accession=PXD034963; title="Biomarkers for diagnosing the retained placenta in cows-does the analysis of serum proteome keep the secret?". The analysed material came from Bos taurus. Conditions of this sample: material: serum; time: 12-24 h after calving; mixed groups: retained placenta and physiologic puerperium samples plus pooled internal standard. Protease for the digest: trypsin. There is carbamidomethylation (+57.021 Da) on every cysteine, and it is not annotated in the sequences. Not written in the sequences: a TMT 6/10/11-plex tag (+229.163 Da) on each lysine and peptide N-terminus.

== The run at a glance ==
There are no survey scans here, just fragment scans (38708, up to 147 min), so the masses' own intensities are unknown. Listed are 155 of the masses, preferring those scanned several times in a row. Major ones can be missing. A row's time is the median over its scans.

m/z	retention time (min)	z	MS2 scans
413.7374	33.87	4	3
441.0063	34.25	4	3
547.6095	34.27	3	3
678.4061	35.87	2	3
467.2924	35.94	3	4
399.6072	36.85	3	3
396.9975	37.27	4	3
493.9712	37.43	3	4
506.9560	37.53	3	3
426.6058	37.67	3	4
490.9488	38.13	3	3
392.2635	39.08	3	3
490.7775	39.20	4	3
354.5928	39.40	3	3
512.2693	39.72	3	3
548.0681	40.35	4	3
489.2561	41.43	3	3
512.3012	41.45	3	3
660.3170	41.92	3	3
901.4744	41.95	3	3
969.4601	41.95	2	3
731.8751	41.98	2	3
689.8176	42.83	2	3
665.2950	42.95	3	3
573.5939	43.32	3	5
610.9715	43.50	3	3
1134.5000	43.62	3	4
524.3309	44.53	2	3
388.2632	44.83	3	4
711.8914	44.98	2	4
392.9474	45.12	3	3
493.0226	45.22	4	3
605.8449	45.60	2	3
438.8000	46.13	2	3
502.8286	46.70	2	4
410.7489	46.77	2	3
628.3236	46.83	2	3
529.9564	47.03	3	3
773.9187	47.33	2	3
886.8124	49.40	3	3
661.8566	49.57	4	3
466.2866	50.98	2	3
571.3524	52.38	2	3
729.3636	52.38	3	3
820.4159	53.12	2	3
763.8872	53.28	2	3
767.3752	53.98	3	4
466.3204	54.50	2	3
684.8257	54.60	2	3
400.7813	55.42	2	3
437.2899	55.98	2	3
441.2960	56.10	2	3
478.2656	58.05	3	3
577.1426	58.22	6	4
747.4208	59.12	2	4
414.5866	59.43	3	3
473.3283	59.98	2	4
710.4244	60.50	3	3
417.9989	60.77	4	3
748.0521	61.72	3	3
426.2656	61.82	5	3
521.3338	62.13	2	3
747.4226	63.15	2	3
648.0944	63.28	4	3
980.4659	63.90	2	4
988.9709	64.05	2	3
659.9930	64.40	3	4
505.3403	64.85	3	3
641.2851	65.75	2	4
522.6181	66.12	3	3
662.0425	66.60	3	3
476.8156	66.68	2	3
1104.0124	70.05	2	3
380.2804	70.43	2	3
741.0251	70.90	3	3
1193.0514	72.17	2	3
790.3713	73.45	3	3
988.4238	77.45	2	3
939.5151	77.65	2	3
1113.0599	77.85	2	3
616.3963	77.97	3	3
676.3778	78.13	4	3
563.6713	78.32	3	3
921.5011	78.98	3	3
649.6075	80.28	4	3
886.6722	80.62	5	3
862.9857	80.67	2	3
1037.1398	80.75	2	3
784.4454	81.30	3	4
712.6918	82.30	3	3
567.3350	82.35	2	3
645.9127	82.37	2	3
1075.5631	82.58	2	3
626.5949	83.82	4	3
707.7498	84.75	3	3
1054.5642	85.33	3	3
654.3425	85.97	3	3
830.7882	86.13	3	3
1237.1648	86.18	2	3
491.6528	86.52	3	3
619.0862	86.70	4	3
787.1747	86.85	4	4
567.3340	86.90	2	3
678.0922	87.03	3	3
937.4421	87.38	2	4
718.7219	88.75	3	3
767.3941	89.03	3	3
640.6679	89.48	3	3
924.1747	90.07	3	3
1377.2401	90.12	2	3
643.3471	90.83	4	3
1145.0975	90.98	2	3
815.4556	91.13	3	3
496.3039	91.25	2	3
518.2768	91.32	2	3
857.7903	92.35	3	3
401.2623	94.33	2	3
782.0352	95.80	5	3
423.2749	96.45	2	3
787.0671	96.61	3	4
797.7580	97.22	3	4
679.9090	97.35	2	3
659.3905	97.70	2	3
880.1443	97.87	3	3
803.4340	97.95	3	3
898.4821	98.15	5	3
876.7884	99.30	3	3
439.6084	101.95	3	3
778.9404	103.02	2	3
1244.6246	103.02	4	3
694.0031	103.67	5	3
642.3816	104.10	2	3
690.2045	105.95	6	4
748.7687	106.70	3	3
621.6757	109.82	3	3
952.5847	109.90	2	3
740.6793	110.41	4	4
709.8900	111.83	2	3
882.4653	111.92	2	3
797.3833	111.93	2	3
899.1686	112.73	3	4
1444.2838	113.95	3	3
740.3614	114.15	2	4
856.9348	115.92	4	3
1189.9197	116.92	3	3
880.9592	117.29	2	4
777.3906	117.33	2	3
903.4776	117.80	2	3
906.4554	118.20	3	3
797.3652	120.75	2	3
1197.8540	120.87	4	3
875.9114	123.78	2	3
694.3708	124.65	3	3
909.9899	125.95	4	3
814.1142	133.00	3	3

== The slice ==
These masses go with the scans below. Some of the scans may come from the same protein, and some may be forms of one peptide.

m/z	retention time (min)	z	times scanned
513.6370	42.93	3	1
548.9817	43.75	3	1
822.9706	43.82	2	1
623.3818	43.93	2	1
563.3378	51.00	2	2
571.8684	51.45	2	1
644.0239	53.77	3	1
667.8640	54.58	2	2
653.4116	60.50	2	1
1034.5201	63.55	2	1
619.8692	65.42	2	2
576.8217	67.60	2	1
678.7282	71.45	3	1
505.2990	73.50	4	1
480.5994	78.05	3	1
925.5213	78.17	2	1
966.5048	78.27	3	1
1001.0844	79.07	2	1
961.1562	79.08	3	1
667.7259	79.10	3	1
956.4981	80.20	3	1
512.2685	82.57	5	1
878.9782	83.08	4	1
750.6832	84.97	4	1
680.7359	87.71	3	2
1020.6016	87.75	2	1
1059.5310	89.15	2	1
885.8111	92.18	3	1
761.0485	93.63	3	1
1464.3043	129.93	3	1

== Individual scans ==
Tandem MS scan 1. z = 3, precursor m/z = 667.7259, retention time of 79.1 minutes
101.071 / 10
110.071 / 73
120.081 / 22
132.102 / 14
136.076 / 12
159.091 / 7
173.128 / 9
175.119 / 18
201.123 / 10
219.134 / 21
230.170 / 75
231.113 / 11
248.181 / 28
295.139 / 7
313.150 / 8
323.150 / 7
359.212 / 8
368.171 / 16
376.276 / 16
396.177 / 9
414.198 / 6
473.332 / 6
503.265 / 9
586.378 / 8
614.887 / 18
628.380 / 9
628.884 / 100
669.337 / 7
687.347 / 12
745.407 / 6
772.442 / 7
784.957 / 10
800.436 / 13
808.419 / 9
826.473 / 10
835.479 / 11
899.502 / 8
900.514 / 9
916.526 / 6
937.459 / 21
Peptide call: ESGPSLVKPSQTLSL (secure)
From: Ig-like domain-containing protein (A5D7Q2)
Fragment matches: 628.88 [b8²⁺] | 230.17 [tag ion] | 219.13 [y2] | 132.10 [y1] | 800.44 [b6] | 687.35 [b5] | 835.48 [b12²⁺] | 826.47 [b12-H2O²⁺] | 784.96 [b11²⁺] | 201.12 [y2-H2O] | 101.07 [immonium Q] | 503.27 [b3] | 359.21 [b1] | 899.50 [b7] | 313.15 [int PSQ] | 669.34 [b5-H2O] | 295.14 [int PSQ-H2O] | 772.44 [a6] | 414.20 [int PSQT] | 745.41 [y7]

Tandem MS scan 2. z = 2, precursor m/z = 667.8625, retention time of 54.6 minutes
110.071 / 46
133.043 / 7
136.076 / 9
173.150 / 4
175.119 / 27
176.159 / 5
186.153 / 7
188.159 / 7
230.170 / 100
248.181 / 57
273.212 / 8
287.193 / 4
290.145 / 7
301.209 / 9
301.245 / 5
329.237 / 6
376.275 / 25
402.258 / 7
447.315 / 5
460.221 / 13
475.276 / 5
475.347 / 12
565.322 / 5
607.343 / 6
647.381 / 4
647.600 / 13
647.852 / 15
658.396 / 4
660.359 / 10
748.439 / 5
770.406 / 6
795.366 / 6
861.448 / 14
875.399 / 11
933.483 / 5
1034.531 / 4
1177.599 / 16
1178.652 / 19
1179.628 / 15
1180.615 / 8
Peptide call: ATYYCAK (secure)
From: Ig-like domain-containing protein (A5D7Q2)
Fragment matches: 230.17 [tag ion] | 376.28 [y1] | 301.21 [b1] | 136.08 [immonium Y] | 273.21 [a1] | 402.26 [b2] | 133.04 [immonium C(cam)] | 770.41 [y4] | 607.34 [y3] | 447.32 [y2] | 933.48 [y5] | 565.32 [b3] | 1034.53 [y6]

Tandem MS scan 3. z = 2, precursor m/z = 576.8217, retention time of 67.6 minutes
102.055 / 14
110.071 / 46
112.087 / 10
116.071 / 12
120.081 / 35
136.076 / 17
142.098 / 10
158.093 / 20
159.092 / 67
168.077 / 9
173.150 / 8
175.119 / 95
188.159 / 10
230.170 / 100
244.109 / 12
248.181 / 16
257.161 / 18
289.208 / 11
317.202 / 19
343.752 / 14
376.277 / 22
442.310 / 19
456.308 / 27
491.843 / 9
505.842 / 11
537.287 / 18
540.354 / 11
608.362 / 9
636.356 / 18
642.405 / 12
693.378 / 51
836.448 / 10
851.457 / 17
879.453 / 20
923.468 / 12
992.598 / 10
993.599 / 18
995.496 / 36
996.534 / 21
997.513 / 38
Peptide call: SYGVGWVR (secure)
From: a variant or close relative of Ig-like domain-containing protein (A5D7Q2)
Fragment matches: 230.17 [tag ion] | 175.12 [y1] | 159.09 [immonium W] | 693.38 [b5] | 158.09 [y1-NH3] | 879.45 [b6] | 317.20 [b1] | 257.16 [y2-NH3] | 537.29 [b3] | 636.36 [b4] | 851.46 [a6] | 136.08 [immonium Y] | 289.21 [a1] | 112.09 [immonium R-NH3] | 836.45 [y7] | 608.36 [a4]

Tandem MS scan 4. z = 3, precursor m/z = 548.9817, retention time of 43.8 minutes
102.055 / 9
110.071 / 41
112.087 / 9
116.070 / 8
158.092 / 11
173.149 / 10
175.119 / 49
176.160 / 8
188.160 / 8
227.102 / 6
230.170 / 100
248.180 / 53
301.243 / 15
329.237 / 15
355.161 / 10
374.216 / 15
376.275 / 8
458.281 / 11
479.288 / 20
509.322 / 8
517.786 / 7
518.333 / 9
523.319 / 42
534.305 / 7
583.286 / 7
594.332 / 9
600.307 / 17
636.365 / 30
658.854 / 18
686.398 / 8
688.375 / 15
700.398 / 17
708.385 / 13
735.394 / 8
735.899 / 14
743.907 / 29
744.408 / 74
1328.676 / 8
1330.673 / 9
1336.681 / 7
Peptide call: VETEKPEQAR (secure)
From: Protein HP-20 homolog (Q2KIT0)
Fragment matches: 230.17 [tag ion] | 175.12 [y1] | 523.32 [b5²⁺] | 636.37 [b7²⁺] | 479.29 [y6²⁺] | 658.85 [y9²⁺] | 700.40 [b8²⁺] | 600.31 [y5] | 329.24 [b1] | 688.38 [b4] | 301.24 [a1] | 374.22 [y3] | 158.09 [y1-NH3] | 458.28 [b2] | 355.16 [int PEQ] | 112.09 [immonium R-NH3] | 594.33 [y8²⁺] | 102.06 [immonium E] | 583.29 [y5-NH3]

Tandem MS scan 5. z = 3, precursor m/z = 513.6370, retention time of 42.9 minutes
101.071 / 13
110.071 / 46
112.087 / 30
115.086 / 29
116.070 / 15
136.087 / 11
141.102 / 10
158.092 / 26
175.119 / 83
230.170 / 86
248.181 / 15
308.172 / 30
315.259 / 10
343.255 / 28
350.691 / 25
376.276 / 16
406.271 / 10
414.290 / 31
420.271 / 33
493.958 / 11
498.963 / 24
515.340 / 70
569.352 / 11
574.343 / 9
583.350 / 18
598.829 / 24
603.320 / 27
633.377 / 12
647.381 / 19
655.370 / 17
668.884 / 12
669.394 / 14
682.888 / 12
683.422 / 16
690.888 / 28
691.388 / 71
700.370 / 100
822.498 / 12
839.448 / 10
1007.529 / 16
Peptide call: LATPARPGATQAR (secure)
From: Gelsolin (GSN, F1N1I6)
Fragment matches: 700.37 [y7] | 230.17 [tag ion] | 175.12 [y1] | 515.34 [b3] | 420.27 [b6²⁺] | 414.29 [b2] | 112.09 [immonium R-NH3] | 343.26 [b1] | 603.32 [y6] | 158.09 [y1-NH3] | 350.69 [y7²⁺] | 598.83 [y12²⁺] | 647.38 [b11²⁺] | 583.35 [b10²⁺] | 683.42 [b5] | 1007.53 [y10-NH3] | 101.07 [immonium Q] | 822.50 [b6-NH3] | 682.89 [b12²⁺] | 839.45 [y8-NH3] | 315.26 [a1] | 574.34 [b10-H2O²⁺]

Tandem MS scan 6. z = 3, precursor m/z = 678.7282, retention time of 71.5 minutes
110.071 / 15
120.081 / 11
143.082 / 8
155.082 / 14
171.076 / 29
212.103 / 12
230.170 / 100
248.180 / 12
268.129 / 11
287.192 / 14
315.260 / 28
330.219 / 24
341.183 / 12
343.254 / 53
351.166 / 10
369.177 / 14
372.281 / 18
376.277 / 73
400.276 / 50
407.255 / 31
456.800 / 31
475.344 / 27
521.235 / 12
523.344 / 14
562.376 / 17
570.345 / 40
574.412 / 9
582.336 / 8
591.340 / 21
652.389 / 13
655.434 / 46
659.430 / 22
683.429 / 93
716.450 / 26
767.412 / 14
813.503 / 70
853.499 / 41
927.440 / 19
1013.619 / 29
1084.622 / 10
Peptide call: GIP(ox)GLP(ox)GPP(ox)GTPGPSVK (favoured)
From: Protein HP-20 homolog (Q2KIT0), if the peptide is right
Fragment matches: 230.17 [tag ion] | 683.43 [b5] | 376.28 [y1] | 813.50 [y6] | 400.28 [b2] | 655.43 [a5] | 853.50 [b7] | 570.35 [b4] | 407.26 [y6²⁺] | 171.08 [int P(ox)G] | 475.34 [y2] | 716.45 [y5] | 330.22 [y4²⁺] | 659.43 [y4] | 591.34 [y10²⁺] | 372.28 [a2] | 562.38 [y3] | 287.19 [b1] | 369.18 [int PP(ox)GT] | 155.08 [int GP] | 341.18 [int GLP(ox)G] | 268.13 [int P(ox)GP] | 1084.62 [y9] | 143.08 [int P(ox)G-CO] | 582.34 [y10-H2O²⁺]

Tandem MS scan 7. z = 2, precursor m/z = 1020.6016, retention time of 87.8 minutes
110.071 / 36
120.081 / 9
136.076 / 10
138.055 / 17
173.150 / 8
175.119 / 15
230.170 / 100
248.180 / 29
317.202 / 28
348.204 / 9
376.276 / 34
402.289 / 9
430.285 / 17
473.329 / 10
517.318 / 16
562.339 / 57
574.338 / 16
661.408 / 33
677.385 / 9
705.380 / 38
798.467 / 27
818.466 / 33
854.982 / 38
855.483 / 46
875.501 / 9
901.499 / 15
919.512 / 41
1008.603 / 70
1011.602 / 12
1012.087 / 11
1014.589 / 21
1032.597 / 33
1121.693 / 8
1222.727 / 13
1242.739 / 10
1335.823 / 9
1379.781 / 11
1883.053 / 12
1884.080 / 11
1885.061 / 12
Peptide call: SLSGMLTLPLHVGEK (secure)
From: Protein HP-20 homolog (Q2KIT0)
Fragment matches: 230.17 [tag ion] | 1008.60 [y7] | 562.34 [y3] | 919.51 [b7] | 705.38 [b5] | 110.07 [immonium H] | 376.28 [y1] | 1032.60 [b8] | 661.41 [y4] | 818.47 [b6] | 317.20 [b1] | 798.47 [y5] | 1014.59 [b8-H2O] | 430.29 [b2] | 517.32 [b3] | 574.34 [b4] | 901.50 [b7-H2O] | 1222.73 [y9] | 1011.60 [precursor-H2O²⁺] | 1012.09 [precursor-NH3²⁺] | 1379.78 [b11] | 1242.74 [b10] | 677.39 [a5] | 1335.82 [y10] | 348.20 [int PLH] | 402.29 [a2] | 1121.69 [y8]

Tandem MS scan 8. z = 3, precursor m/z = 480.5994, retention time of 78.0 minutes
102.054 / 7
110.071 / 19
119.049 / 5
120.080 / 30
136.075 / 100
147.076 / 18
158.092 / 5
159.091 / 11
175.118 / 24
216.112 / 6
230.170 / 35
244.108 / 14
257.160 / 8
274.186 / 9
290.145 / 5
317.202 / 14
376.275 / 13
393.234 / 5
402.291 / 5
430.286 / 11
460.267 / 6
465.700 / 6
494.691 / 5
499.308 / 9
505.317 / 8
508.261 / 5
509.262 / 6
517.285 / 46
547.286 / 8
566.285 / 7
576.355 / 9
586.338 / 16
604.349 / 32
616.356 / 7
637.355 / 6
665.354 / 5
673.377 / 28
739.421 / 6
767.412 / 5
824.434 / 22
Compared with scan 3, the neutral mass is about 287.15 Da heavier. Shared peaks include scan 3's b1 and y1. Shifted by that mass: that scan's b3 to 824.43 (b6 here).
Peptide call: SLSSYGVGWVR (secure)
From: a variant or close relative of Ig-like domain-containing protein (A5D7Q2)
Fragment matches: 136.08 [immonium Y] | 517.29 [y4] | 230.17 [tag ion] | 604.35 [b4] | 673.38 [y6] | 175.12 [y1] | 824.43 [b6] | 586.34 [b4-H2O] | 244.11 [int GW] | 317.20 [b1] | 430.29 [b2] | 159.09 [immonium W] | 576.36 [a4] | 499.31 [b3-H2O] | 274.19 [y2] | 257.16 [y2-NH3] | 616.36 [y5] | 460.27 [y3] | 739.42 [a5] | 216.11 [int GW-CO] | 402.29 [a2] | 158.09 [y1-NH3] | 767.41 [b5]

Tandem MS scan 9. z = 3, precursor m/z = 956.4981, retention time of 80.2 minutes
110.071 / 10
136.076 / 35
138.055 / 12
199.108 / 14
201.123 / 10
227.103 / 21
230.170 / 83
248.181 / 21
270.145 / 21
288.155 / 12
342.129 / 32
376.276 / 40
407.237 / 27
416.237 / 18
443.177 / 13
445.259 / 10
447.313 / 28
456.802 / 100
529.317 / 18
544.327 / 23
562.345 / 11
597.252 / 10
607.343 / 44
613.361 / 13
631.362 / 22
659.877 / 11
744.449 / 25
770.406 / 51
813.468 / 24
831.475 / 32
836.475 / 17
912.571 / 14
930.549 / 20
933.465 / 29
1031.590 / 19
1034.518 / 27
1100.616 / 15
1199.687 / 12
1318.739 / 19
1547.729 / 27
Relative to scan 2, this peptide measures about 1532.76 Da heavier. The peaks in common include that scan's y1, y2, y3, y4, y5 and y6.
Peptide call: SQVSLSVSSVTLEDTATYYCAK (secure)
From: a variant or close relative of Ig-like domain-containing protein (A5D7Q2)
Fragment matches: 230.17 [tag ion] | 770.41 [y4] | 607.34 [y3] | 376.28 [y1] | 136.08 [immonium Y] | 831.48 [b6] | 933.47 [y5] | 447.31 [y2] | 1034.52 [y6] | 744.45 [b5] | 813.47 [b6-H2O] | 544.33 [b3] | 631.36 [b4] | 270.15 [int SLS-H2O] | 930.55 [b7] | 288.16 [int SLS] | 201.12 [int SL] | 445.26 [b2]

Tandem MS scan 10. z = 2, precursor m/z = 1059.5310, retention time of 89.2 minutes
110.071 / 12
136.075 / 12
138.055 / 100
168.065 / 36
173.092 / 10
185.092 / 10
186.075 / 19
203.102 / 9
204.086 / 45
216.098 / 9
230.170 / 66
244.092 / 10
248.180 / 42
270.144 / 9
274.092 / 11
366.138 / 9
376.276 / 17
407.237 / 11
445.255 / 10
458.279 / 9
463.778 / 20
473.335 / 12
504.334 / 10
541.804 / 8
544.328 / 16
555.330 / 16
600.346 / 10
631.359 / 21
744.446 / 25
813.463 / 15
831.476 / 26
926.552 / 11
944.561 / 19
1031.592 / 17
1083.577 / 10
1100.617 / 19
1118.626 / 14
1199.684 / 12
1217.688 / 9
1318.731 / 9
Peptide call: SQVSLSLSSVTTEDTATY (secure)
From: Ig-like domain-containing protein (A5D7Q2)
Fragment matches: 230.17 [tag ion] | 831.48 [b6] | 744.45 [b5] | 631.36 [b4] | 944.56 [b7] | 1100.62 [b9-H2O] | 1031.59 [b8] | 544.33 [b3] | 813.46 [b6-H2O] | 1118.63 [b9] | 136.08 [immonium Y] | 1199.68 [b10-H2O] | 926.55 [b7-H2O] | 445.26 [b2] | 1217.69 [b10] | 1318.73 [b11]

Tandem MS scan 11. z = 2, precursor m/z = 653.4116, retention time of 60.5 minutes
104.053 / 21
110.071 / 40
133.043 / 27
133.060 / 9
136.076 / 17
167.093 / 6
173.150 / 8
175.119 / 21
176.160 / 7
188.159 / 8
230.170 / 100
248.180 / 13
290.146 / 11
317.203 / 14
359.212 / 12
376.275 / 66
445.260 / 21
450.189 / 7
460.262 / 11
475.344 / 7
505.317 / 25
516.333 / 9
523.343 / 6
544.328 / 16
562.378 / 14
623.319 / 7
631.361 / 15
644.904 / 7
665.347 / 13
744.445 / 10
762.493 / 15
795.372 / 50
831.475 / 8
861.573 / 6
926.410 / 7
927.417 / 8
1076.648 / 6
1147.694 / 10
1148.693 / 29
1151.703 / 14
Peptide call: SQVSLSVK (secure)
From: a variant or close relative of Ig-like domain-containing protein (A5D7Q2)
Fragment matches: 230.17 [tag ion] | 376.28 [y1] | 445.26 [b2] | 544.33 [b3] | 631.36 [b4] | 762.49 [y5] | 562.38 [y3] | 317.20 [b1] | 744.45 [b5] | 516.33 [a3] | 831.48 [b6] | 644.90 [precursor-NH3²⁺] | 475.34 [y2]

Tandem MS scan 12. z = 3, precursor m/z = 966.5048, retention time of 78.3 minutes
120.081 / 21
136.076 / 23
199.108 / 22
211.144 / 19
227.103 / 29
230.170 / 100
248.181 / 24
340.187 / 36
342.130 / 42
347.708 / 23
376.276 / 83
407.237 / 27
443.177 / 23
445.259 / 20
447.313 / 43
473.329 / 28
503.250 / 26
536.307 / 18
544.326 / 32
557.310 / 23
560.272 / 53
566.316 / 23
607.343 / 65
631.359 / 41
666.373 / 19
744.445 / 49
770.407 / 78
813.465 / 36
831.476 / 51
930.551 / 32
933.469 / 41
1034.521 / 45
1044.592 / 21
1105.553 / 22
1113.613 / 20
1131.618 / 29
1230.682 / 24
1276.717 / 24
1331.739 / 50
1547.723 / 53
Peptide call: NQVSLSLSSVTTEDTATYYCAK as its M+1 isotope (favoured); else N(deam)QVSLSLSSVTTEDTATYYCAK (outside chance)
From: a variant or close relative of Ig-like domain-containing protein (A5D7Q2)
Fragment matches (best match): 230.17 [tag ion] | 376.28 [y1] | 770.41 [y4] | 607.34 [y3] | 1034.52 [y6] | 447.31 [y2] | 933.47 [y5] | 136.08 [immonium Y] | 1105.55 [y7]

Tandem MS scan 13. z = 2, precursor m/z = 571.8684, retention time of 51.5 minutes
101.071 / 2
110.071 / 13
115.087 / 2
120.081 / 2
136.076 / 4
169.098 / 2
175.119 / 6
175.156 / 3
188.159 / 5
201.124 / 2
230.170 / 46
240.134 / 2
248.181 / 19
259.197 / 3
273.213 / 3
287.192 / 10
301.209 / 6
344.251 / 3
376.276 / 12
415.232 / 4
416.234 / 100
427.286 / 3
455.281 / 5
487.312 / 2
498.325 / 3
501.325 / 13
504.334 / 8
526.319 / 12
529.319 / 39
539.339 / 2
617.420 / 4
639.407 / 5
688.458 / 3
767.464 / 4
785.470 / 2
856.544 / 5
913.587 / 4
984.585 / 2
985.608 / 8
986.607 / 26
Peptide call: GPAAIQK (secure)
From: Keratin, type I cytoskeletal 9 (KRT9, P35527, Homo sapiens) (or a close relative), a common contaminant
Fragment matches: 230.17 [tag ion] | 376.28 [y1] | 526.32 [b4] | 287.19 [b1] | 504.33 [y2] | 639.41 [b5] | 455.28 [b3] | 856.54 [y6] | 617.42 [y3] | 767.46 [b6] | 688.46 [y4] | 259.20 [a1] | 498.33 [a4] | 427.29 [a3] | 487.31 [y2-NH3] | 101.07 [immonium Q]

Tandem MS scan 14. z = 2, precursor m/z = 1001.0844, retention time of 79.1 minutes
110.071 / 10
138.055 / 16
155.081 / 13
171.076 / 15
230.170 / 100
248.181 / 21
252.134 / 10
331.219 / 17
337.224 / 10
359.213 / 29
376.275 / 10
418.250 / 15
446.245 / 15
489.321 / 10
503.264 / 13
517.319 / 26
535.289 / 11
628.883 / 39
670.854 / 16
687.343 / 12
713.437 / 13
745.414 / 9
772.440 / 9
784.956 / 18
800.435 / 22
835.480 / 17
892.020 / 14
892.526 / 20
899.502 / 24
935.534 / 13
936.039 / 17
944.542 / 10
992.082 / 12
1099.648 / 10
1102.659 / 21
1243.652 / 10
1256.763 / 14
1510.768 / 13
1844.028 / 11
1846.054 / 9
The same neutral mass as scan 1, at another charge and at about the same time. The peaks in common include that scan's b3, b5, b6, b7, b8²⁺, b11²⁺, b12²⁺ and y7.
Peptide call: ESGPSLVKPSQTLSL (secure)
From: Ig-like domain-containing protein (A5D7Q2)
Fragment matches: 230.17 [tag ion] | 628.88 [b8²⁺] | 359.21 [b1] | 899.50 [b7] | 800.44 [b6] | 1102.66 [y8] | 892.53 [b13²⁺+i] | 784.96 [b11²⁺] | 331.22 [a1] | 835.48 [b12²⁺] | 936.04 [b14²⁺+i] | 446.25 [b2] | 418.25 [a2] | 1256.76 [b8] | 892.02 [b13²⁺] | 503.26 [b3] | 155.08 [int GP] | 935.53 [b14²⁺] | 992.08 [precursor-H2O²⁺] | 687.34 [b5] | 745.41 [y7] | 772.44 [a6]

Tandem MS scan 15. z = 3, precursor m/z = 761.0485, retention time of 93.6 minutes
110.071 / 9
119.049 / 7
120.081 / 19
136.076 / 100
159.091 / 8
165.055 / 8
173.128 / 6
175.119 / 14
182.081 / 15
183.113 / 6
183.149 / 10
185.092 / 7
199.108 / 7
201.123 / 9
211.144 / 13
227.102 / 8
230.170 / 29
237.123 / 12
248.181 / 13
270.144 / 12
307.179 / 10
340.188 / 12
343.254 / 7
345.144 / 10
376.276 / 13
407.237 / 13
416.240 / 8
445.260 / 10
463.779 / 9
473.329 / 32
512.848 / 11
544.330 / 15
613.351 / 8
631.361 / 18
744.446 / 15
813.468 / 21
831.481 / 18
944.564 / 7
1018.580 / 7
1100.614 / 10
Compared with scan 10, this peptide measures about 163.08 Da heavier. Shared peaks include that scan's b2, b3, b4, b5, b6 and b7.
Peptide call: SQVSLSLSSVTTEDTATYY (probable)
From: Ig-like domain-containing protein (A5D7Q2)
Fragment matches: 136.08 [immonium Y] | 230.17 [tag ion] | 813.47 [b6-H2O] | 631.36 [b4] | 831.48 [b6] | 544.33 [b3] | 182.08 [y1] | 744.45 [b5] | 345.14 [y2] | 1100.61 [b9-H2O] | 445.26 [b2] | 201.12 [int SL] | 613.35 [b4-H2O] | 944.56 [b7] | 183.11 [int SL-H2O] | 173.13 [int SL-CO]

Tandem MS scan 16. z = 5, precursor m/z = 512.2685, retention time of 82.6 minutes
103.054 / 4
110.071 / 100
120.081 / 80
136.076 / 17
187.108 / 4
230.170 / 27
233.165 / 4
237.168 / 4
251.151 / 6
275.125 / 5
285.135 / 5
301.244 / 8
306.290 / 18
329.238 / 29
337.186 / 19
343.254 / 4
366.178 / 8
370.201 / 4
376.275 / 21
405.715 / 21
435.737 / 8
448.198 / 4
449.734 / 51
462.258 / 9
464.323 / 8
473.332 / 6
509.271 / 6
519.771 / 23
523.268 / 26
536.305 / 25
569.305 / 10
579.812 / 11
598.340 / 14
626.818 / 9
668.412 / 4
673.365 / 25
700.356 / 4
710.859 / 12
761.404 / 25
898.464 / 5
Peptide call: VPGN(deam)YHFLFDVDLHHCK (probable)
From: Protein HP-20 homolog (Q2KIT0)
Fragment matches: 110.07 [immonium H] | 120.08 [immonium F] | 449.73 [b6²⁺] | 329.24 [b1] | 230.17 [tag ion] | 523.27 [b7²⁺] | 536.31 [y2] | 761.40 [b5] | 673.37 [y3] | 519.77 [y6²⁺] | 405.72 [y4²⁺] | 376.28 [y1] | 337.19 [y3²⁺] | 136.08 [immonium Y] | 598.34 [b4] | 710.86 [b10²⁺] | 579.81 [b8²⁺] | 569.31 [y7²⁺] | 626.82 [y8²⁺] | 462.26 [y5²⁺] | 366.18 [int DLH] | 301.24 [a1] | 251.15 [int LH] | 285.14 [int HF] | 275.13 [int HH] | 898.46 [b6] | 700.36 [y9²⁺] | 448.20 [int YHF]

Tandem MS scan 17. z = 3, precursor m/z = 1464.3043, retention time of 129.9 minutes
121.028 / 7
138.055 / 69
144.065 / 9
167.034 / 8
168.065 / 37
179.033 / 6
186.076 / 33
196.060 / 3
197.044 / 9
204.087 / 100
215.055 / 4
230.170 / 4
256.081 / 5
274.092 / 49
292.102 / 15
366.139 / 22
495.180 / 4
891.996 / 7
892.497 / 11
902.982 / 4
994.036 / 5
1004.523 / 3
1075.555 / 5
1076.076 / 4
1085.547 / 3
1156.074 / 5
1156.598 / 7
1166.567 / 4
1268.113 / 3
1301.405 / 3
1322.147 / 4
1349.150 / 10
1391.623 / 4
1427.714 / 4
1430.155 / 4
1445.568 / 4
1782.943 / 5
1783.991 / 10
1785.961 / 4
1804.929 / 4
Peptide call: no peptide assigned

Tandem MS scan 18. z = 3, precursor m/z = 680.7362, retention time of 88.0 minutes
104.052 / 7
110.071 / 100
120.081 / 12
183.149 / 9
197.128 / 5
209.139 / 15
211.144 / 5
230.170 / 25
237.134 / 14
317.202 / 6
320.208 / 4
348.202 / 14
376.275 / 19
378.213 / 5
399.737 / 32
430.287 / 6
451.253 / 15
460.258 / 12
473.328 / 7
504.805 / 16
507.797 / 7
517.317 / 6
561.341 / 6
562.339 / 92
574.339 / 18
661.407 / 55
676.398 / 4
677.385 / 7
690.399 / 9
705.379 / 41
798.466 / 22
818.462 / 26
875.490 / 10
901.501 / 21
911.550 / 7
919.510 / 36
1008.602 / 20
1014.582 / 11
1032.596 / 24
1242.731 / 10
Same neutral mass as scan 7, in a different charge state and at about the same time. The peaks in common include scan 7's b7, b8, b10, y1, y3, y4, y5 and y7.
Peptide call: SLSGMLTLPLHVGEK (secure)
From: Protein HP-20 homolog (Q2KIT0)
Fragment matches: 110.07 [immonium H] | 562.34 [y3] | 661.41 [y4] | 705.38 [b5] | 919.51 [b7] | 399.74 [y5²⁺] | 818.46 [b6] | 230.17 [tag ion] | 1032.60 [b8] | 798.47 [y5] | 901.50 [b7-H2O] | 1008.60 [y7] | 376.28 [y1] | 574.34 [b4] | 504.81 [y7²⁺] | 209.14 [int HV-CO] | 348.20 [int PLH] | 237.13 [int HV] | 1014.58 [b8-H2O] | 1242.73 [b10] | 183.15 [int LP-CO] | 690.40 [b11²⁺] | 677.39 [a5] | 104.05 [immonium M] | 911.55 [y6] | 317.20 [b1] | 430.29 [b2] | 517.32 [b3] | 561.34 [y8²⁺] | 211.14 [int LP]

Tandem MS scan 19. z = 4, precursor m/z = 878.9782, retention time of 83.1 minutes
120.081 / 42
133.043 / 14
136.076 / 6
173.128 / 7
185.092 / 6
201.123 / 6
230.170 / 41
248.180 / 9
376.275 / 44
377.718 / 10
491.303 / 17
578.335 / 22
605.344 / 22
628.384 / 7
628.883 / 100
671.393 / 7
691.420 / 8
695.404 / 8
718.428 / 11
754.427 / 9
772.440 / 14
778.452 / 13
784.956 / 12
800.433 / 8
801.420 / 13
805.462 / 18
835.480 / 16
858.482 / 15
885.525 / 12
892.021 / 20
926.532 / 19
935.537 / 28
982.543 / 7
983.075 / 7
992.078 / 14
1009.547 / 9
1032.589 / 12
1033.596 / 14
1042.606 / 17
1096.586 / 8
Against scan 1, this peptide measures about 1511.73 Da heavier. The peaks in common include that scan's b6, b8²⁺, b11²⁺ and b12²⁺.
Peptide call: ESGPSLVKPSQTLSLTCTVSGFSLSDK (probable)
From: a variant or close relative of Ig-like domain-containing protein (A5D7Q2)
Fragment matches: 628.88 [b8²⁺] | 376.28 [y1] | 120.08 [immonium F] | 230.17 [tag ion] | 935.54 [b14²⁺] | 578.34 [y3] | 892.02 [b13²⁺] | 926.53 [b14-H2O²⁺] | 1042.61 [b16²⁺] | 491.30 [y2] | 835.48 [b12²⁺] | 992.08 [b15²⁺] | 772.44 [a6] | 1033.60 [b16-H2O²⁺] | 133.04 [immonium C(cam)] | 778.45 [y5] | 784.96 [b11²⁺] | 691.42 [y4] | 800.43 [b6] | 983.08 [b15-H2O²⁺] | 982.54 [y7] | 173.13 [int SL-CO] | 185.09 [int PS] | 201.12 [int SL]

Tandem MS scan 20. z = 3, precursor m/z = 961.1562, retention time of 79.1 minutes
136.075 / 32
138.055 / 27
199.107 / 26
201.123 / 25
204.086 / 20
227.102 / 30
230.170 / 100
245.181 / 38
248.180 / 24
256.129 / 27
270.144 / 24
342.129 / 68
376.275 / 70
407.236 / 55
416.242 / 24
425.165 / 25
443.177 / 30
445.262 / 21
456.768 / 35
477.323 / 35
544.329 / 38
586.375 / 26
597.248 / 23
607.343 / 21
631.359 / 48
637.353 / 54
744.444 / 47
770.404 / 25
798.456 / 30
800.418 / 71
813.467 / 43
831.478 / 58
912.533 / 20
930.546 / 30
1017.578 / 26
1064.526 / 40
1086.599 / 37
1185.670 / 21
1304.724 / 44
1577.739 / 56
Peptide call: SQVSLSVSSVTPEDTATYYCTK (secure)
From: a variant or close relative of Ig-like domain-containing protein (A5D7Q2)
Fragment matches: 230.17 [tag ion] | 800.42 [y4] | 376.28 [y1] | 342.13 [int PED] | 831.48 [b6] | 1577.74 [y11] | 637.35 [y3] | 631.36 [b4] | 744.44 [b5] | 1304.72 [b11] | 813.47 [b6-H2O] | 1064.53 [y6] | 544.33 [b3] | 1086.60 [b9-H2O] | 477.32 [y2] | 136.08 [immonium Y] | 930.55 [b7] | 227.10 [int PE] | 443.18 [int TPED] | 199.11 [int TP] | 1017.58 [b8] | 201.12 [int SL] | 1185.67 [b10-H2O] | 445.26 [b2] | 912.53 [b7-H2O]

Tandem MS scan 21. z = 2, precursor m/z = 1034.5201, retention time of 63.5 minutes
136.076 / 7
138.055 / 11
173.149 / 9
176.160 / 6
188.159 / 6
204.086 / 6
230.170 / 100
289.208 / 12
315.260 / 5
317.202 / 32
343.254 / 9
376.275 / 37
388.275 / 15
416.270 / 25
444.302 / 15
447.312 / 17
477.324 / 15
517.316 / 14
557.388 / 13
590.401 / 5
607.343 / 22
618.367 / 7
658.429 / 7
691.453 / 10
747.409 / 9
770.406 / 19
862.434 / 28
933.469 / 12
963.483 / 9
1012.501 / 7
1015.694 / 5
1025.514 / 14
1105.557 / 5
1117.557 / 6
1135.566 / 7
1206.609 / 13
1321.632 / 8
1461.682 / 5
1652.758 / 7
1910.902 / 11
Relative to scan 2, the neutral mass is about 733.32 Da heavier. Recurring here: scan 2's y1, y2, y3, y4 and y5. Moved by the same mass: that scan's b2 to 1135.57 (b9 here).
Peptide call: SVTTEDTATYYCAK (secure)
From: Ig-like domain-containing protein (A5D7Q2)
Fragment matches: 230.17 [tag ion] | 376.28 [y1] | 317.20 [b1] | 862.43 [b6] | 416.27 [b2] | 607.34 [y3] | 770.41 [y4] | 447.31 [y2] | 388.28 [a2] | 517.32 [b3] | 1025.51 [precursor-H2O²⁺] | 1206.61 [y8] | 933.47 [y5] | 289.21 [a1] | 747.41 [b5] | 963.48 [b7] | 1321.63 [y9] | 618.37 [b4] | 136.08 [immonium Y] | 1652.76 [y12] | 1135.57 [b9] | 1117.56 [b9-H2O] | 1461.68 [b11] | 1105.56 [y7]

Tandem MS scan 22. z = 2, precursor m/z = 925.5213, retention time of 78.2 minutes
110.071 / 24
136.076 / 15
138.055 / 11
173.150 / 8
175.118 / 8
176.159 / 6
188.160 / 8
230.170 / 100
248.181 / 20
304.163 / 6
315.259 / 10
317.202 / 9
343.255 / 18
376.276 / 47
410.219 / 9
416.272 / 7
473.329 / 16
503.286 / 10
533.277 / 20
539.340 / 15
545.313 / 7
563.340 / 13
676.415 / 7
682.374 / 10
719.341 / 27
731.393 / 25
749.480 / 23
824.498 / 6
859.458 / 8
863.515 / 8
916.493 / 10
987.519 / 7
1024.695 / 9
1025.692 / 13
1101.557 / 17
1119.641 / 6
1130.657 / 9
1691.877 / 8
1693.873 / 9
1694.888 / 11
Peptide call: ICLDQQNPLYK (probable)
From: Multifunctional fusion protein (PPBP, F1MD83)
Fragment matches: 230.17 [tag ion] | 376.28 [y1] | 731.39 [b4] | 749.48 [y4] | 343.26 [b1] | 1101.56 [b7] | 539.34 [y2] | 136.08 [immonium Y] | 315.26 [a1] | 503.29 [b2] | 859.46 [b5] | 863.52 [y5] | 987.52 [b6] | 1119.64 [y7]

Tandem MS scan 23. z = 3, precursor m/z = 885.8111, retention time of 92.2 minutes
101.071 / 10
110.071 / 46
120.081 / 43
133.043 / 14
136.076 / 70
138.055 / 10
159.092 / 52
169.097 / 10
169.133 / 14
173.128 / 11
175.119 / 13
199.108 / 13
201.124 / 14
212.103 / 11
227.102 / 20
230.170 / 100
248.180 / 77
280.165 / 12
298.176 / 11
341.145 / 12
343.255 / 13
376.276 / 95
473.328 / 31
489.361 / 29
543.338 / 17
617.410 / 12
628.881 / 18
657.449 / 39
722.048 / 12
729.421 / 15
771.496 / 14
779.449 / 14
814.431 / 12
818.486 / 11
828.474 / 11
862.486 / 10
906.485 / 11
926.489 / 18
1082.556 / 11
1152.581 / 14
Peptide call: ALECLACITGGGNTAYNPALK as its M+3 isotope (uncertain)
From: Ig-like domain-containing protein (A5D7Q2), if the peptide is right
Fragment matches: 230.17 [tag ion] | 376.28 [y1] | 136.08 [immonium Y] | 657.45 [y4] | 489.36 [y2] | 543.34 [b3] | 771.50 [y5] | 133.04 [immonium C(cam)]

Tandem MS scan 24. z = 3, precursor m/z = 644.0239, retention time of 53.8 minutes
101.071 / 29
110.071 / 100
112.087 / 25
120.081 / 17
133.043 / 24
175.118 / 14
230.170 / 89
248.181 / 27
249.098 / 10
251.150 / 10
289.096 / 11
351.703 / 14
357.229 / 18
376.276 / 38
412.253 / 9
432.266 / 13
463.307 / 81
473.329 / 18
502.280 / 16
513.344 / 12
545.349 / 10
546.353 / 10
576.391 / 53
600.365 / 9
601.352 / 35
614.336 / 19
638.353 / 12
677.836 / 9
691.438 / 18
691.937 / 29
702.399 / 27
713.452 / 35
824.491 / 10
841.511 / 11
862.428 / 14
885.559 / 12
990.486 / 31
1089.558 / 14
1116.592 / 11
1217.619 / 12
Peptide call: GQSVTCQVQHLSK (secure)
From: Ig-like domain-containing protein (A5D7Q2)
Fragment matches: 110.07 [immonium H] | 230.17 [tag ion] | 463.31 [y2] | 576.39 [y3] | 376.28 [y1] | 713.45 [y4] | 601.35 [b4] | 990.49 [b7] | 101.07 [immonium Q] | 702.40 [b5] | 133.04 [immonium C(cam)] | 357.23 [y4²⁺] | 502.28 [b3] | 862.43 [b6] | 1089.56 [b8] | 638.35 [precursor-NH3³⁺] | 1217.62 [b9] | 289.10 [int CQ] | 841.51 [y5] | 251.15 [int HL] | 824.49 [y5-NH3] | 677.84 [b10²⁺] | 412.25 [y5-H2O²⁺]

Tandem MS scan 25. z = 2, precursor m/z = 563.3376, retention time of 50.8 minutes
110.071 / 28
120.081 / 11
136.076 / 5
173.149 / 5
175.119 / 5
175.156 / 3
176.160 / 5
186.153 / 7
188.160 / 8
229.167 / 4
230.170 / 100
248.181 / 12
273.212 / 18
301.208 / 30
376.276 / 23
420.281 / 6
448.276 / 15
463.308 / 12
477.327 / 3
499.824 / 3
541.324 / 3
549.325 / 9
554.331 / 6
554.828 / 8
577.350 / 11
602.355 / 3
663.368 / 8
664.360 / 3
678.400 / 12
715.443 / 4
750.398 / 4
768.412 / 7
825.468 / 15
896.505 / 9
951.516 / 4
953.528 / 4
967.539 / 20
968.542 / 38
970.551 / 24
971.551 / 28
Peptide call: AFASGSK (probable)
From: Zinc finger protein 345 (ZNF345, Q3SYV7)
Fragment matches: 230.17 [tag ion] | 301.21 [b1] | 376.28 [y1] | 273.21 [a1] | 448.28 [b2] | 825.47 [y6] | 463.31 [y2] | 678.40 [y5] | 120.08 [immonium F] | 554.83 [precursor-NH3²⁺] | 663.37 [b5] | 420.28 [a2] | 554.33 [precursor-H2O²⁺] | 750.40 [b6]

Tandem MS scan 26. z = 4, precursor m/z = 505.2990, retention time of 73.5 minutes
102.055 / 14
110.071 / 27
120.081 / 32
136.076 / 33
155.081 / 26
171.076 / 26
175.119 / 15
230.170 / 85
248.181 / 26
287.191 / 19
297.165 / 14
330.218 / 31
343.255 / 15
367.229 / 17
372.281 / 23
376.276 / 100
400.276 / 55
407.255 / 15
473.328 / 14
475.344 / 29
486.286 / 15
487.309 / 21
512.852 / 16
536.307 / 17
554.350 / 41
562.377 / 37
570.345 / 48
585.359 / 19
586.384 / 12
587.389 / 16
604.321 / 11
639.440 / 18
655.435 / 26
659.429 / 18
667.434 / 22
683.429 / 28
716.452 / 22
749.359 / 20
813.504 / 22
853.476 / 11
Peptide call: GIP(ox)GLPGPP(ox)GTPGPSVK (outside chance); else GIP(ox)GLP(ox)GPPGTPGPSVK (outside chance); else GIPGLP(ox)GPP(ox)GTPGPSVK (outside chance)
From: Protein HP-20 homolog (Q2KIT0), if the peptide is right
Fragment matches (best match): 376.28 [y1] | 230.17 [tag ion] | 400.28 [b2] | 570.35 [b4] | 562.38 [y3] | 330.22 [y4²⁺] | 475.34 [y2] | 683.43 [b5] | 171.08 [int P(ox)G] | 155.08 [int PG] | 655.44 [a5] | 372.28 [a2] | 813.50 [y6] | 716.45 [y5] | 287.19 [b1] | 659.43 [y4] | 407.26 [y6²⁺] | 486.29 [y8²⁺]

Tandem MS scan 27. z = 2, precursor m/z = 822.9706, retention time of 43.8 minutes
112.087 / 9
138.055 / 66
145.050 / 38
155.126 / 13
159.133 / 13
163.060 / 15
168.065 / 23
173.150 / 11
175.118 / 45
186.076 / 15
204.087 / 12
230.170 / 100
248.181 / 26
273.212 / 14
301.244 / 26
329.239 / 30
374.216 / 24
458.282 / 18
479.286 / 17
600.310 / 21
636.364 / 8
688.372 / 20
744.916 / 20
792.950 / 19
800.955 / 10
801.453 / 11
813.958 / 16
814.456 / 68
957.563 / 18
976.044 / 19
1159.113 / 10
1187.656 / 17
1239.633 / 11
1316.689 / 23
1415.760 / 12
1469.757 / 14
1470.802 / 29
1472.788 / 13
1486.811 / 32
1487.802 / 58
The same neutral mass as scan 4, in a different charge state and at about the same time. The peaks in common include that scan's b1, b2, b4, b7²⁺, y1, y3, y5 and y6²⁺.
Peptide call: VETEKPEQAR (secure)
From: Protein HP-20 homolog (Q2KIT0)
Fragment matches: 230.17 [tag ion] | 814.46 [precursor-NH3²⁺] | 175.12 [y1] | 329.24 [b1] | 1470.80 [b9] | 301.24 [a1] | 374.22 [y3] | 1316.69 [y9] | 600.31 [y5] | 688.37 [b4] | 957.56 [y6] | 458.28 [b2] | 1187.66 [y8] | 479.29 [y6²⁺] | 813.96 [precursor-H2O²⁺] | 112.09 [immonium R-NH3] | 636.36 [b7²⁺]

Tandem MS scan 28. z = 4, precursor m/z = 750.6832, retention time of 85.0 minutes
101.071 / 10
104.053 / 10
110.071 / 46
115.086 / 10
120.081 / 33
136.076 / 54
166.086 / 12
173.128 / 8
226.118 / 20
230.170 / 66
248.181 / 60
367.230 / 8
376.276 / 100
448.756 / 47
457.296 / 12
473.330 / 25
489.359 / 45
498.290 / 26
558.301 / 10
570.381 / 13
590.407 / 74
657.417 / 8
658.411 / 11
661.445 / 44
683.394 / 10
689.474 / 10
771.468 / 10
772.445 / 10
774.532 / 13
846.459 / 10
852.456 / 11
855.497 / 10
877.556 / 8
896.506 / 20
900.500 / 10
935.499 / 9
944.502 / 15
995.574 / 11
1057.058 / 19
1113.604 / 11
Peptide call: HISSLEVIGAGLHCPSPQLIATLK (secure)
From: Multifunctional fusion protein (PPBP, F1MD83)
Fragment matches: 376.28 [y1] | 590.41 [y3] | 230.17 [tag ion] | 448.76 [b6²⁺] | 110.07 [immonium H] | 489.36 [y2] | 661.45 [y4] | 498.29 [b7²⁺] | 226.12 [int PQ] | 896.51 [b6] | 1057.06 [b18²⁺] | 944.50 [b16²⁺] | 774.53 [y5] | 852.46 [b14²⁺] | 1113.60 [b19²⁺] | 995.57 [b7] | 101.07 [immonium Q] | 772.45 [b13²⁺] | 935.50 [b16-H2O²⁺] | 367.23 [b1]

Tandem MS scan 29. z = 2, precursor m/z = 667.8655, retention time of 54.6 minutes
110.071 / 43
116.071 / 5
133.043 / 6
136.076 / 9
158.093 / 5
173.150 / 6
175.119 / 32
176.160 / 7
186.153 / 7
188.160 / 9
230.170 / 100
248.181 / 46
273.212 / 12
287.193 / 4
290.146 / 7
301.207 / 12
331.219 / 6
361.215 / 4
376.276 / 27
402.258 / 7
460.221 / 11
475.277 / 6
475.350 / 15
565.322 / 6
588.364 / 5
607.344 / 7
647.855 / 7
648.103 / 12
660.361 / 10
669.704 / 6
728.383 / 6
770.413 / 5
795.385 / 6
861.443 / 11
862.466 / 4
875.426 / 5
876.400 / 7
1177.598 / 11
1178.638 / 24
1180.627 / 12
Same precursor as scan 2 and at about the same time. Recurring here: scan 2's b1, b2, b3, y1, y3 and y4.
Peptide call: ATYYCAK (secure)
From: Ig-like domain-containing protein (A5D7Q2)
Fragment matches: 230.17 [tag ion] | 376.28 [y1] | 301.21 [b1] | 273.21 [a1] | 136.08 [immonium Y] | 402.26 [b2] | 607.34 [y3] | 565.32 [b3] | 728.38 [b4] | 133.04 [immonium C(cam)] | 770.41 [y4]

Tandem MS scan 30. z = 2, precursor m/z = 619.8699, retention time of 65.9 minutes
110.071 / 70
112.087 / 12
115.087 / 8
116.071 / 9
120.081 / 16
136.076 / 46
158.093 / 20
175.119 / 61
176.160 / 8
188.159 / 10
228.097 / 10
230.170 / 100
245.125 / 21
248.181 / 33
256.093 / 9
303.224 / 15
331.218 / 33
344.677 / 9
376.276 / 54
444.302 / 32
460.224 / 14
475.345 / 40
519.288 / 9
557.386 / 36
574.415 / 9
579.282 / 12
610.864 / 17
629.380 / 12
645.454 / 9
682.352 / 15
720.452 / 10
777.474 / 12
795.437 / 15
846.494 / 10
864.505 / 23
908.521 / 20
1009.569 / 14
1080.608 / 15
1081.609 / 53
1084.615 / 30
Peptide call: TLIYGSLSR (favoured)
Fragment matches: 230.17 [tag ion] | 175.12 [y1] | 136.08 [immonium Y] | 557.39 [b3] | 331.22 [b1] | 444.30 [b2] | 864.51 [b6] | 245.13 [y2-NH3] | 158.09 [y1-NH3] | 908.52 [y8] | 610.86 [precursor-H2O²⁺] | 303.22 [a1] | 682.35 [y6] | 795.44 [y7] | 112.09 [immonium R-NH3] | 777.47 [b5] | 846.49 [b6-H2O] | 720.45 [b4] | 519.29 [y5]

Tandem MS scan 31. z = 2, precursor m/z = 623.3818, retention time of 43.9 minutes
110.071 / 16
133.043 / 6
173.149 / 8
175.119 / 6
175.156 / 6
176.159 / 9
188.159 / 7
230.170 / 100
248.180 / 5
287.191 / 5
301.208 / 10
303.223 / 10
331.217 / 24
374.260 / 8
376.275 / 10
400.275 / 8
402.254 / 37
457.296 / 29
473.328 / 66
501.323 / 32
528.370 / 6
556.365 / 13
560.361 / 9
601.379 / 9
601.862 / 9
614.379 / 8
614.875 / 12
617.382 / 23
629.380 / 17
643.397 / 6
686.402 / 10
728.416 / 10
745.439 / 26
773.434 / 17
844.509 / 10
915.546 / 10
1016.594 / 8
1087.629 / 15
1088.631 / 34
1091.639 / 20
Peptide call: TAVQGSPK (secure)
From: Ig-like domain-containing protein (A5D7Q2)
Fragment matches: 230.17 [tag ion] | 473.33 [y2] | 402.25 [b2] | 501.32 [b3] | 745.44 [y5] | 331.22 [b1] | 617.38 [y4] | 773.43 [b6] | 629.38 [b4] | 614.88 [precursor-H2O²⁺+i] | 915.55 [y7] | 686.40 [b5] | 376.28 [y1] | 844.51 [y6] | 303.22 [a1] | 728.42 [y5-NH3] | 560.36 [y3] | 374.26 [a2] | 614.38 [precursor-H2O²⁺]

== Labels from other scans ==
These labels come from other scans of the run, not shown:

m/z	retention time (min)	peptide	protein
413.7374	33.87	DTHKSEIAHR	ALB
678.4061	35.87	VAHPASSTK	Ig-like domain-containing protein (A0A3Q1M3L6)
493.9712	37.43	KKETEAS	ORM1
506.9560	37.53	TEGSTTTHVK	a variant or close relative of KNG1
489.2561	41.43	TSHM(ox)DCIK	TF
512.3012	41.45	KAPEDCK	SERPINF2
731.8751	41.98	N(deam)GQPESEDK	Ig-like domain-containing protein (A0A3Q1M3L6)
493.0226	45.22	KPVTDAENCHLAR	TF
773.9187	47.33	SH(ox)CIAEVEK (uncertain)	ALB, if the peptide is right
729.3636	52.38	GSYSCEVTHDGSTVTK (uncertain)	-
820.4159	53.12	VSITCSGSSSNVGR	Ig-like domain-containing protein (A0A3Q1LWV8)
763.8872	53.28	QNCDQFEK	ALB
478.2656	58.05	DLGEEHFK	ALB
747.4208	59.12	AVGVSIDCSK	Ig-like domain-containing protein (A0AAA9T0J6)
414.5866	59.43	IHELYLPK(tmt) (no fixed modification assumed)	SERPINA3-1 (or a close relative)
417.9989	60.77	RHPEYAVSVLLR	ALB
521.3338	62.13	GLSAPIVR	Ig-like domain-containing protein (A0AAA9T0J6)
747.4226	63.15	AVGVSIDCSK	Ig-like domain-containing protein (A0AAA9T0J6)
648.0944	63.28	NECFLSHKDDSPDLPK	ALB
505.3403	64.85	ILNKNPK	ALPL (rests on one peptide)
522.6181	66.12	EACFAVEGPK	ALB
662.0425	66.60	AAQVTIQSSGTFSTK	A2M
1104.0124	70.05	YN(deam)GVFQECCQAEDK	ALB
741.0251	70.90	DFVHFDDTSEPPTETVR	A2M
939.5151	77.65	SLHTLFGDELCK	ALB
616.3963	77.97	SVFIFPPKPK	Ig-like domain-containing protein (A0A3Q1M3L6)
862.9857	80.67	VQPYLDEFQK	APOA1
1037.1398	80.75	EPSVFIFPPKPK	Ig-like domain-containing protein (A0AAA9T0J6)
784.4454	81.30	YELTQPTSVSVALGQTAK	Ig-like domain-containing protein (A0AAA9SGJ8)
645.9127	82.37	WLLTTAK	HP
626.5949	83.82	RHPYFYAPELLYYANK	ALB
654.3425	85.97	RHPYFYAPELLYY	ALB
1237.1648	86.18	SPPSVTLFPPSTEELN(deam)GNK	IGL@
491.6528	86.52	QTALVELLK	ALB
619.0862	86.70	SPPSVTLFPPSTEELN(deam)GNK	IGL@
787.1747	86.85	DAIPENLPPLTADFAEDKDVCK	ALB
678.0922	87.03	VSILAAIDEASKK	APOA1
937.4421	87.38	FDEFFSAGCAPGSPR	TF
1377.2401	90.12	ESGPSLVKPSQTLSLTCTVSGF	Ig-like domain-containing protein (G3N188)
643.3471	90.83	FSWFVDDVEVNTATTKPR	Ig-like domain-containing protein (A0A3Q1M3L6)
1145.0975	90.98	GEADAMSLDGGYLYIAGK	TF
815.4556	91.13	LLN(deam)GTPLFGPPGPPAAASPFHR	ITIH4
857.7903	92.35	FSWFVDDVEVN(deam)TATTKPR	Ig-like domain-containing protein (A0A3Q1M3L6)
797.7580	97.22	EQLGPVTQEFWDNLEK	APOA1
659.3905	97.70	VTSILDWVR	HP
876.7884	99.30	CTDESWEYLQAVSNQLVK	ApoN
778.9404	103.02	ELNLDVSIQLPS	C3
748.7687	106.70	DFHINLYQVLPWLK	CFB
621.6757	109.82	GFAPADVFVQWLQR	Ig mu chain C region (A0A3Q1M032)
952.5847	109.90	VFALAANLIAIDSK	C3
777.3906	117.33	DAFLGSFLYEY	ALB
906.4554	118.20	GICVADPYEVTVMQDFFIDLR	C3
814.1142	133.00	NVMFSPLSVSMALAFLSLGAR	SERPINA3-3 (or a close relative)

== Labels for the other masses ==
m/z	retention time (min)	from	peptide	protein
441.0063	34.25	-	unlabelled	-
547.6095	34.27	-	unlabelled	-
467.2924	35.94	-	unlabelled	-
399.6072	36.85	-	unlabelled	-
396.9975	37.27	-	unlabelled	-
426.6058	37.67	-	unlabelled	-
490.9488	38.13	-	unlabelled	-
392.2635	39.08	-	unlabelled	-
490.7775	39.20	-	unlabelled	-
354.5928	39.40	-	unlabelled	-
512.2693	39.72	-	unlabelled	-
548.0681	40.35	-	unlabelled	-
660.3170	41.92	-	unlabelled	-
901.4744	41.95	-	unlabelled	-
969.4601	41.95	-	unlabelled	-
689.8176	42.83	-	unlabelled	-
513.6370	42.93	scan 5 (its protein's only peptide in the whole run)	LATPARPGATQAR	GSN (rests on one peptide)
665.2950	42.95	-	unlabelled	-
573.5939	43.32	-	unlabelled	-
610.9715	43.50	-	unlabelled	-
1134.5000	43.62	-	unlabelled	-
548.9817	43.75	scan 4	VETEKPEQAR	Protein HP-20 homolog (Q2KIT0)
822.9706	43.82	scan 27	VETEKPEQAR	Protein HP-20 homolog (Q2KIT0)
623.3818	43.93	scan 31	TAVQGSPK	Ig-like domain-containing protein (A5D7Q2)
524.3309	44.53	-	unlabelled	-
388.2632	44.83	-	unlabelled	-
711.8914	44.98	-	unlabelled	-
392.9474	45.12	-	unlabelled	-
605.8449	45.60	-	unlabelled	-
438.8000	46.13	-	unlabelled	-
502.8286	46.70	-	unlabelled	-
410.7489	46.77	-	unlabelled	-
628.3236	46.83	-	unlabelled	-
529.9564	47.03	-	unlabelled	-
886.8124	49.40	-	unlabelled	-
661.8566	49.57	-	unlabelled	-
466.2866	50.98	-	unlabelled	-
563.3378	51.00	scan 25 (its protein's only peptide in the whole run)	AFASGSK	ZNF345 (rests on one peptide)
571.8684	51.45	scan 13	GPAAIQK	KRT9 of Homo sapiens (or a close relative), a contaminant
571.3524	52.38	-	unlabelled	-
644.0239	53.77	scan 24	GQSVTCQVQHLSK	Ig-like domain-containing protein (A5D7Q2)
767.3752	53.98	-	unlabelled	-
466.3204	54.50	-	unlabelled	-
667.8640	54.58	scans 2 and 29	ATYYCAK	Ig-like domain-containing protein (A5D7Q2)
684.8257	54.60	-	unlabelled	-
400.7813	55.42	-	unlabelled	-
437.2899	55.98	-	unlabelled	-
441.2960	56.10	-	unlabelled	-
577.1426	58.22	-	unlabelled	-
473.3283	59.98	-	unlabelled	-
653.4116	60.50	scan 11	SQVSLSVK	a variant or close relative of Ig-like domain-containing protein (A5D7Q2)
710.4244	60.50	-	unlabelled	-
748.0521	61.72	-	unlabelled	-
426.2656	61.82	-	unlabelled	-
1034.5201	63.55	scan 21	SVTTEDTATYYCAK	Ig-like domain-containing protein (A5D7Q2)
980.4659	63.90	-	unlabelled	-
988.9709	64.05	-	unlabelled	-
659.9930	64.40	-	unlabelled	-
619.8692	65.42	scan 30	TLIYGSLSR (uncertain)	-
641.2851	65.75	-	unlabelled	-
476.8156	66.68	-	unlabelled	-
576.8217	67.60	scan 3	SYGVGWVR	a variant or close relative of Ig-like domain-containing protein (A5D7Q2)
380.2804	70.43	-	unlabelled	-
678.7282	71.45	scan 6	GIP(ox)GLP(ox)GPP(ox)GTPGPSVK (uncertain)	Protein HP-20 homolog (Q2KIT0), if the peptide is right
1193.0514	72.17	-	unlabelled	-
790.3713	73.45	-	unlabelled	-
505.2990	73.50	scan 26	GIP(ox)GLPGPP(ox)GTPGPSVK (only a guess)	Protein HP-20 homolog (Q2KIT0), if the peptide is right
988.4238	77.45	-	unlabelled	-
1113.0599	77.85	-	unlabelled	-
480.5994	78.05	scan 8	SLSSYGVGWVR	a variant or close relative of Ig-like domain-containing protein (A5D7Q2)
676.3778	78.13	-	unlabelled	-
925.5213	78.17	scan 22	ICLDQQNPLYK	PPBP
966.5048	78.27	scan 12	NQVSLSLSSVTTEDTATYYCAK as its M+1 isotope (uncertain)	a variant or close relative of Ig-like domain-containing protein (A5D7Q2)
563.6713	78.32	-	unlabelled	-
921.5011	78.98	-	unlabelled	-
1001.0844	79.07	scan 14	ESGPSLVKPSQTLSL	Ig-like domain-containing protein (A5D7Q2)
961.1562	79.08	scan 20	SQVSLSVSSVTPEDTATYYCTK	a variant or close relative of Ig-like domain-containing protein (A5D7Q2)
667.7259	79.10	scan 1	ESGPSLVKPSQTLSL	Ig-like domain-containing protein (A5D7Q2)
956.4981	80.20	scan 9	SQVSLSVSSVTLEDTATYYCAK	a variant or close relative of Ig-like domain-containing protein (A5D7Q2)
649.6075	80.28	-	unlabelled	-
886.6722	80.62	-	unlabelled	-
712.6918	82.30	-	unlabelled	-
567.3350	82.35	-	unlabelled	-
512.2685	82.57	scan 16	VPGN(deam)YHFLFDVDLHHCK	Protein HP-20 homolog (Q2KIT0)
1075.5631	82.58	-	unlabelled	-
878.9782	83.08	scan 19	ESGPSLVKPSQTLSLTCTVSGFSLSDK	a variant or close relative of Ig-like domain-containing protein (A5D7Q2)
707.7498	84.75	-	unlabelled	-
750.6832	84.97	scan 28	HISSLEVIGAGLHCPSPQLIATLK	PPBP
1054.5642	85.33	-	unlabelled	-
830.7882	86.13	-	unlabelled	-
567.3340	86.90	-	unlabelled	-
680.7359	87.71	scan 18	SLSGMLTLPLHVGEK	Protein HP-20 homolog (Q2KIT0)
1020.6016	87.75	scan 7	SLSGMLTLPLHVGEK	Protein HP-20 homolog (Q2KIT0)
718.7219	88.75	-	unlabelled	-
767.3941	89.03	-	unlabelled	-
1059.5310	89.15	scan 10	SQVSLSLSSVTTEDTATY	Ig-like domain-containing protein (A5D7Q2)
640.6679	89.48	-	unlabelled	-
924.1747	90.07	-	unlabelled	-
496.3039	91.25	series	probably a PEG-type polymer or detergent, in a series with steps of C2H4O	-
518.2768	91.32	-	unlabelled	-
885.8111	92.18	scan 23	ALECLACITGGGNTAYNPALK as its M+3 isotope (uncertain)	Ig-like domain-containing protein (A5D7Q2), if the peptide is right
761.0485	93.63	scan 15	SQVSLSLSSVTTEDTATYY	Ig-like domain-containing protein (A5D7Q2)
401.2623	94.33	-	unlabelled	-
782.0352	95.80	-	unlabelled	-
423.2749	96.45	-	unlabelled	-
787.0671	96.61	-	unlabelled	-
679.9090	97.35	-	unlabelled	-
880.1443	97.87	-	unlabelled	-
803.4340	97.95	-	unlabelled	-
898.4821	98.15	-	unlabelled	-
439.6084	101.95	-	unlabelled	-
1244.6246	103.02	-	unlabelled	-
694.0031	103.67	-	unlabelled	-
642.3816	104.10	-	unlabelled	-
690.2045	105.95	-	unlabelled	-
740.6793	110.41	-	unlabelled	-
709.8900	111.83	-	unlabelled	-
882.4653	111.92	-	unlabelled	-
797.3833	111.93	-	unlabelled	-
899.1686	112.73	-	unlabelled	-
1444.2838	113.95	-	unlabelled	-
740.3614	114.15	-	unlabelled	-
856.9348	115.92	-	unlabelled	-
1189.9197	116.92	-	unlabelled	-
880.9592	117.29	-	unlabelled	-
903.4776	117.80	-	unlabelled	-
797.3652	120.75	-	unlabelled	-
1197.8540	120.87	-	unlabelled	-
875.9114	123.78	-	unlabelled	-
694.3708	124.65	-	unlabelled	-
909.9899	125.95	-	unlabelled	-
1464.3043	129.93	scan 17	unlabelled	-

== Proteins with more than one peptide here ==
- Scans 1, 2, 3, 8, 9, 10, 11, 12, 14, 15, 19, 20, 21, 24, 29 and 31: 14 peptides of Ig-like domain-containing protein (A5D7Q2) or of its close relatives. Scan 23 may belong here too.
- Scans 4, 7, 16, 18 and 27: 3 peptides of Protein HP-20 homolog (Q2KIT0). These scans cover residues 110-126, 151-165 and 172-181 of its 191 residues. Scans 6 and 26 may belong here too.
- Scans 22 and 28: 2 peptides of Multifunctional fusion protein (PPBP, F1MD83). These scans cover residues 248-271 and 276-286 of its 295 residues.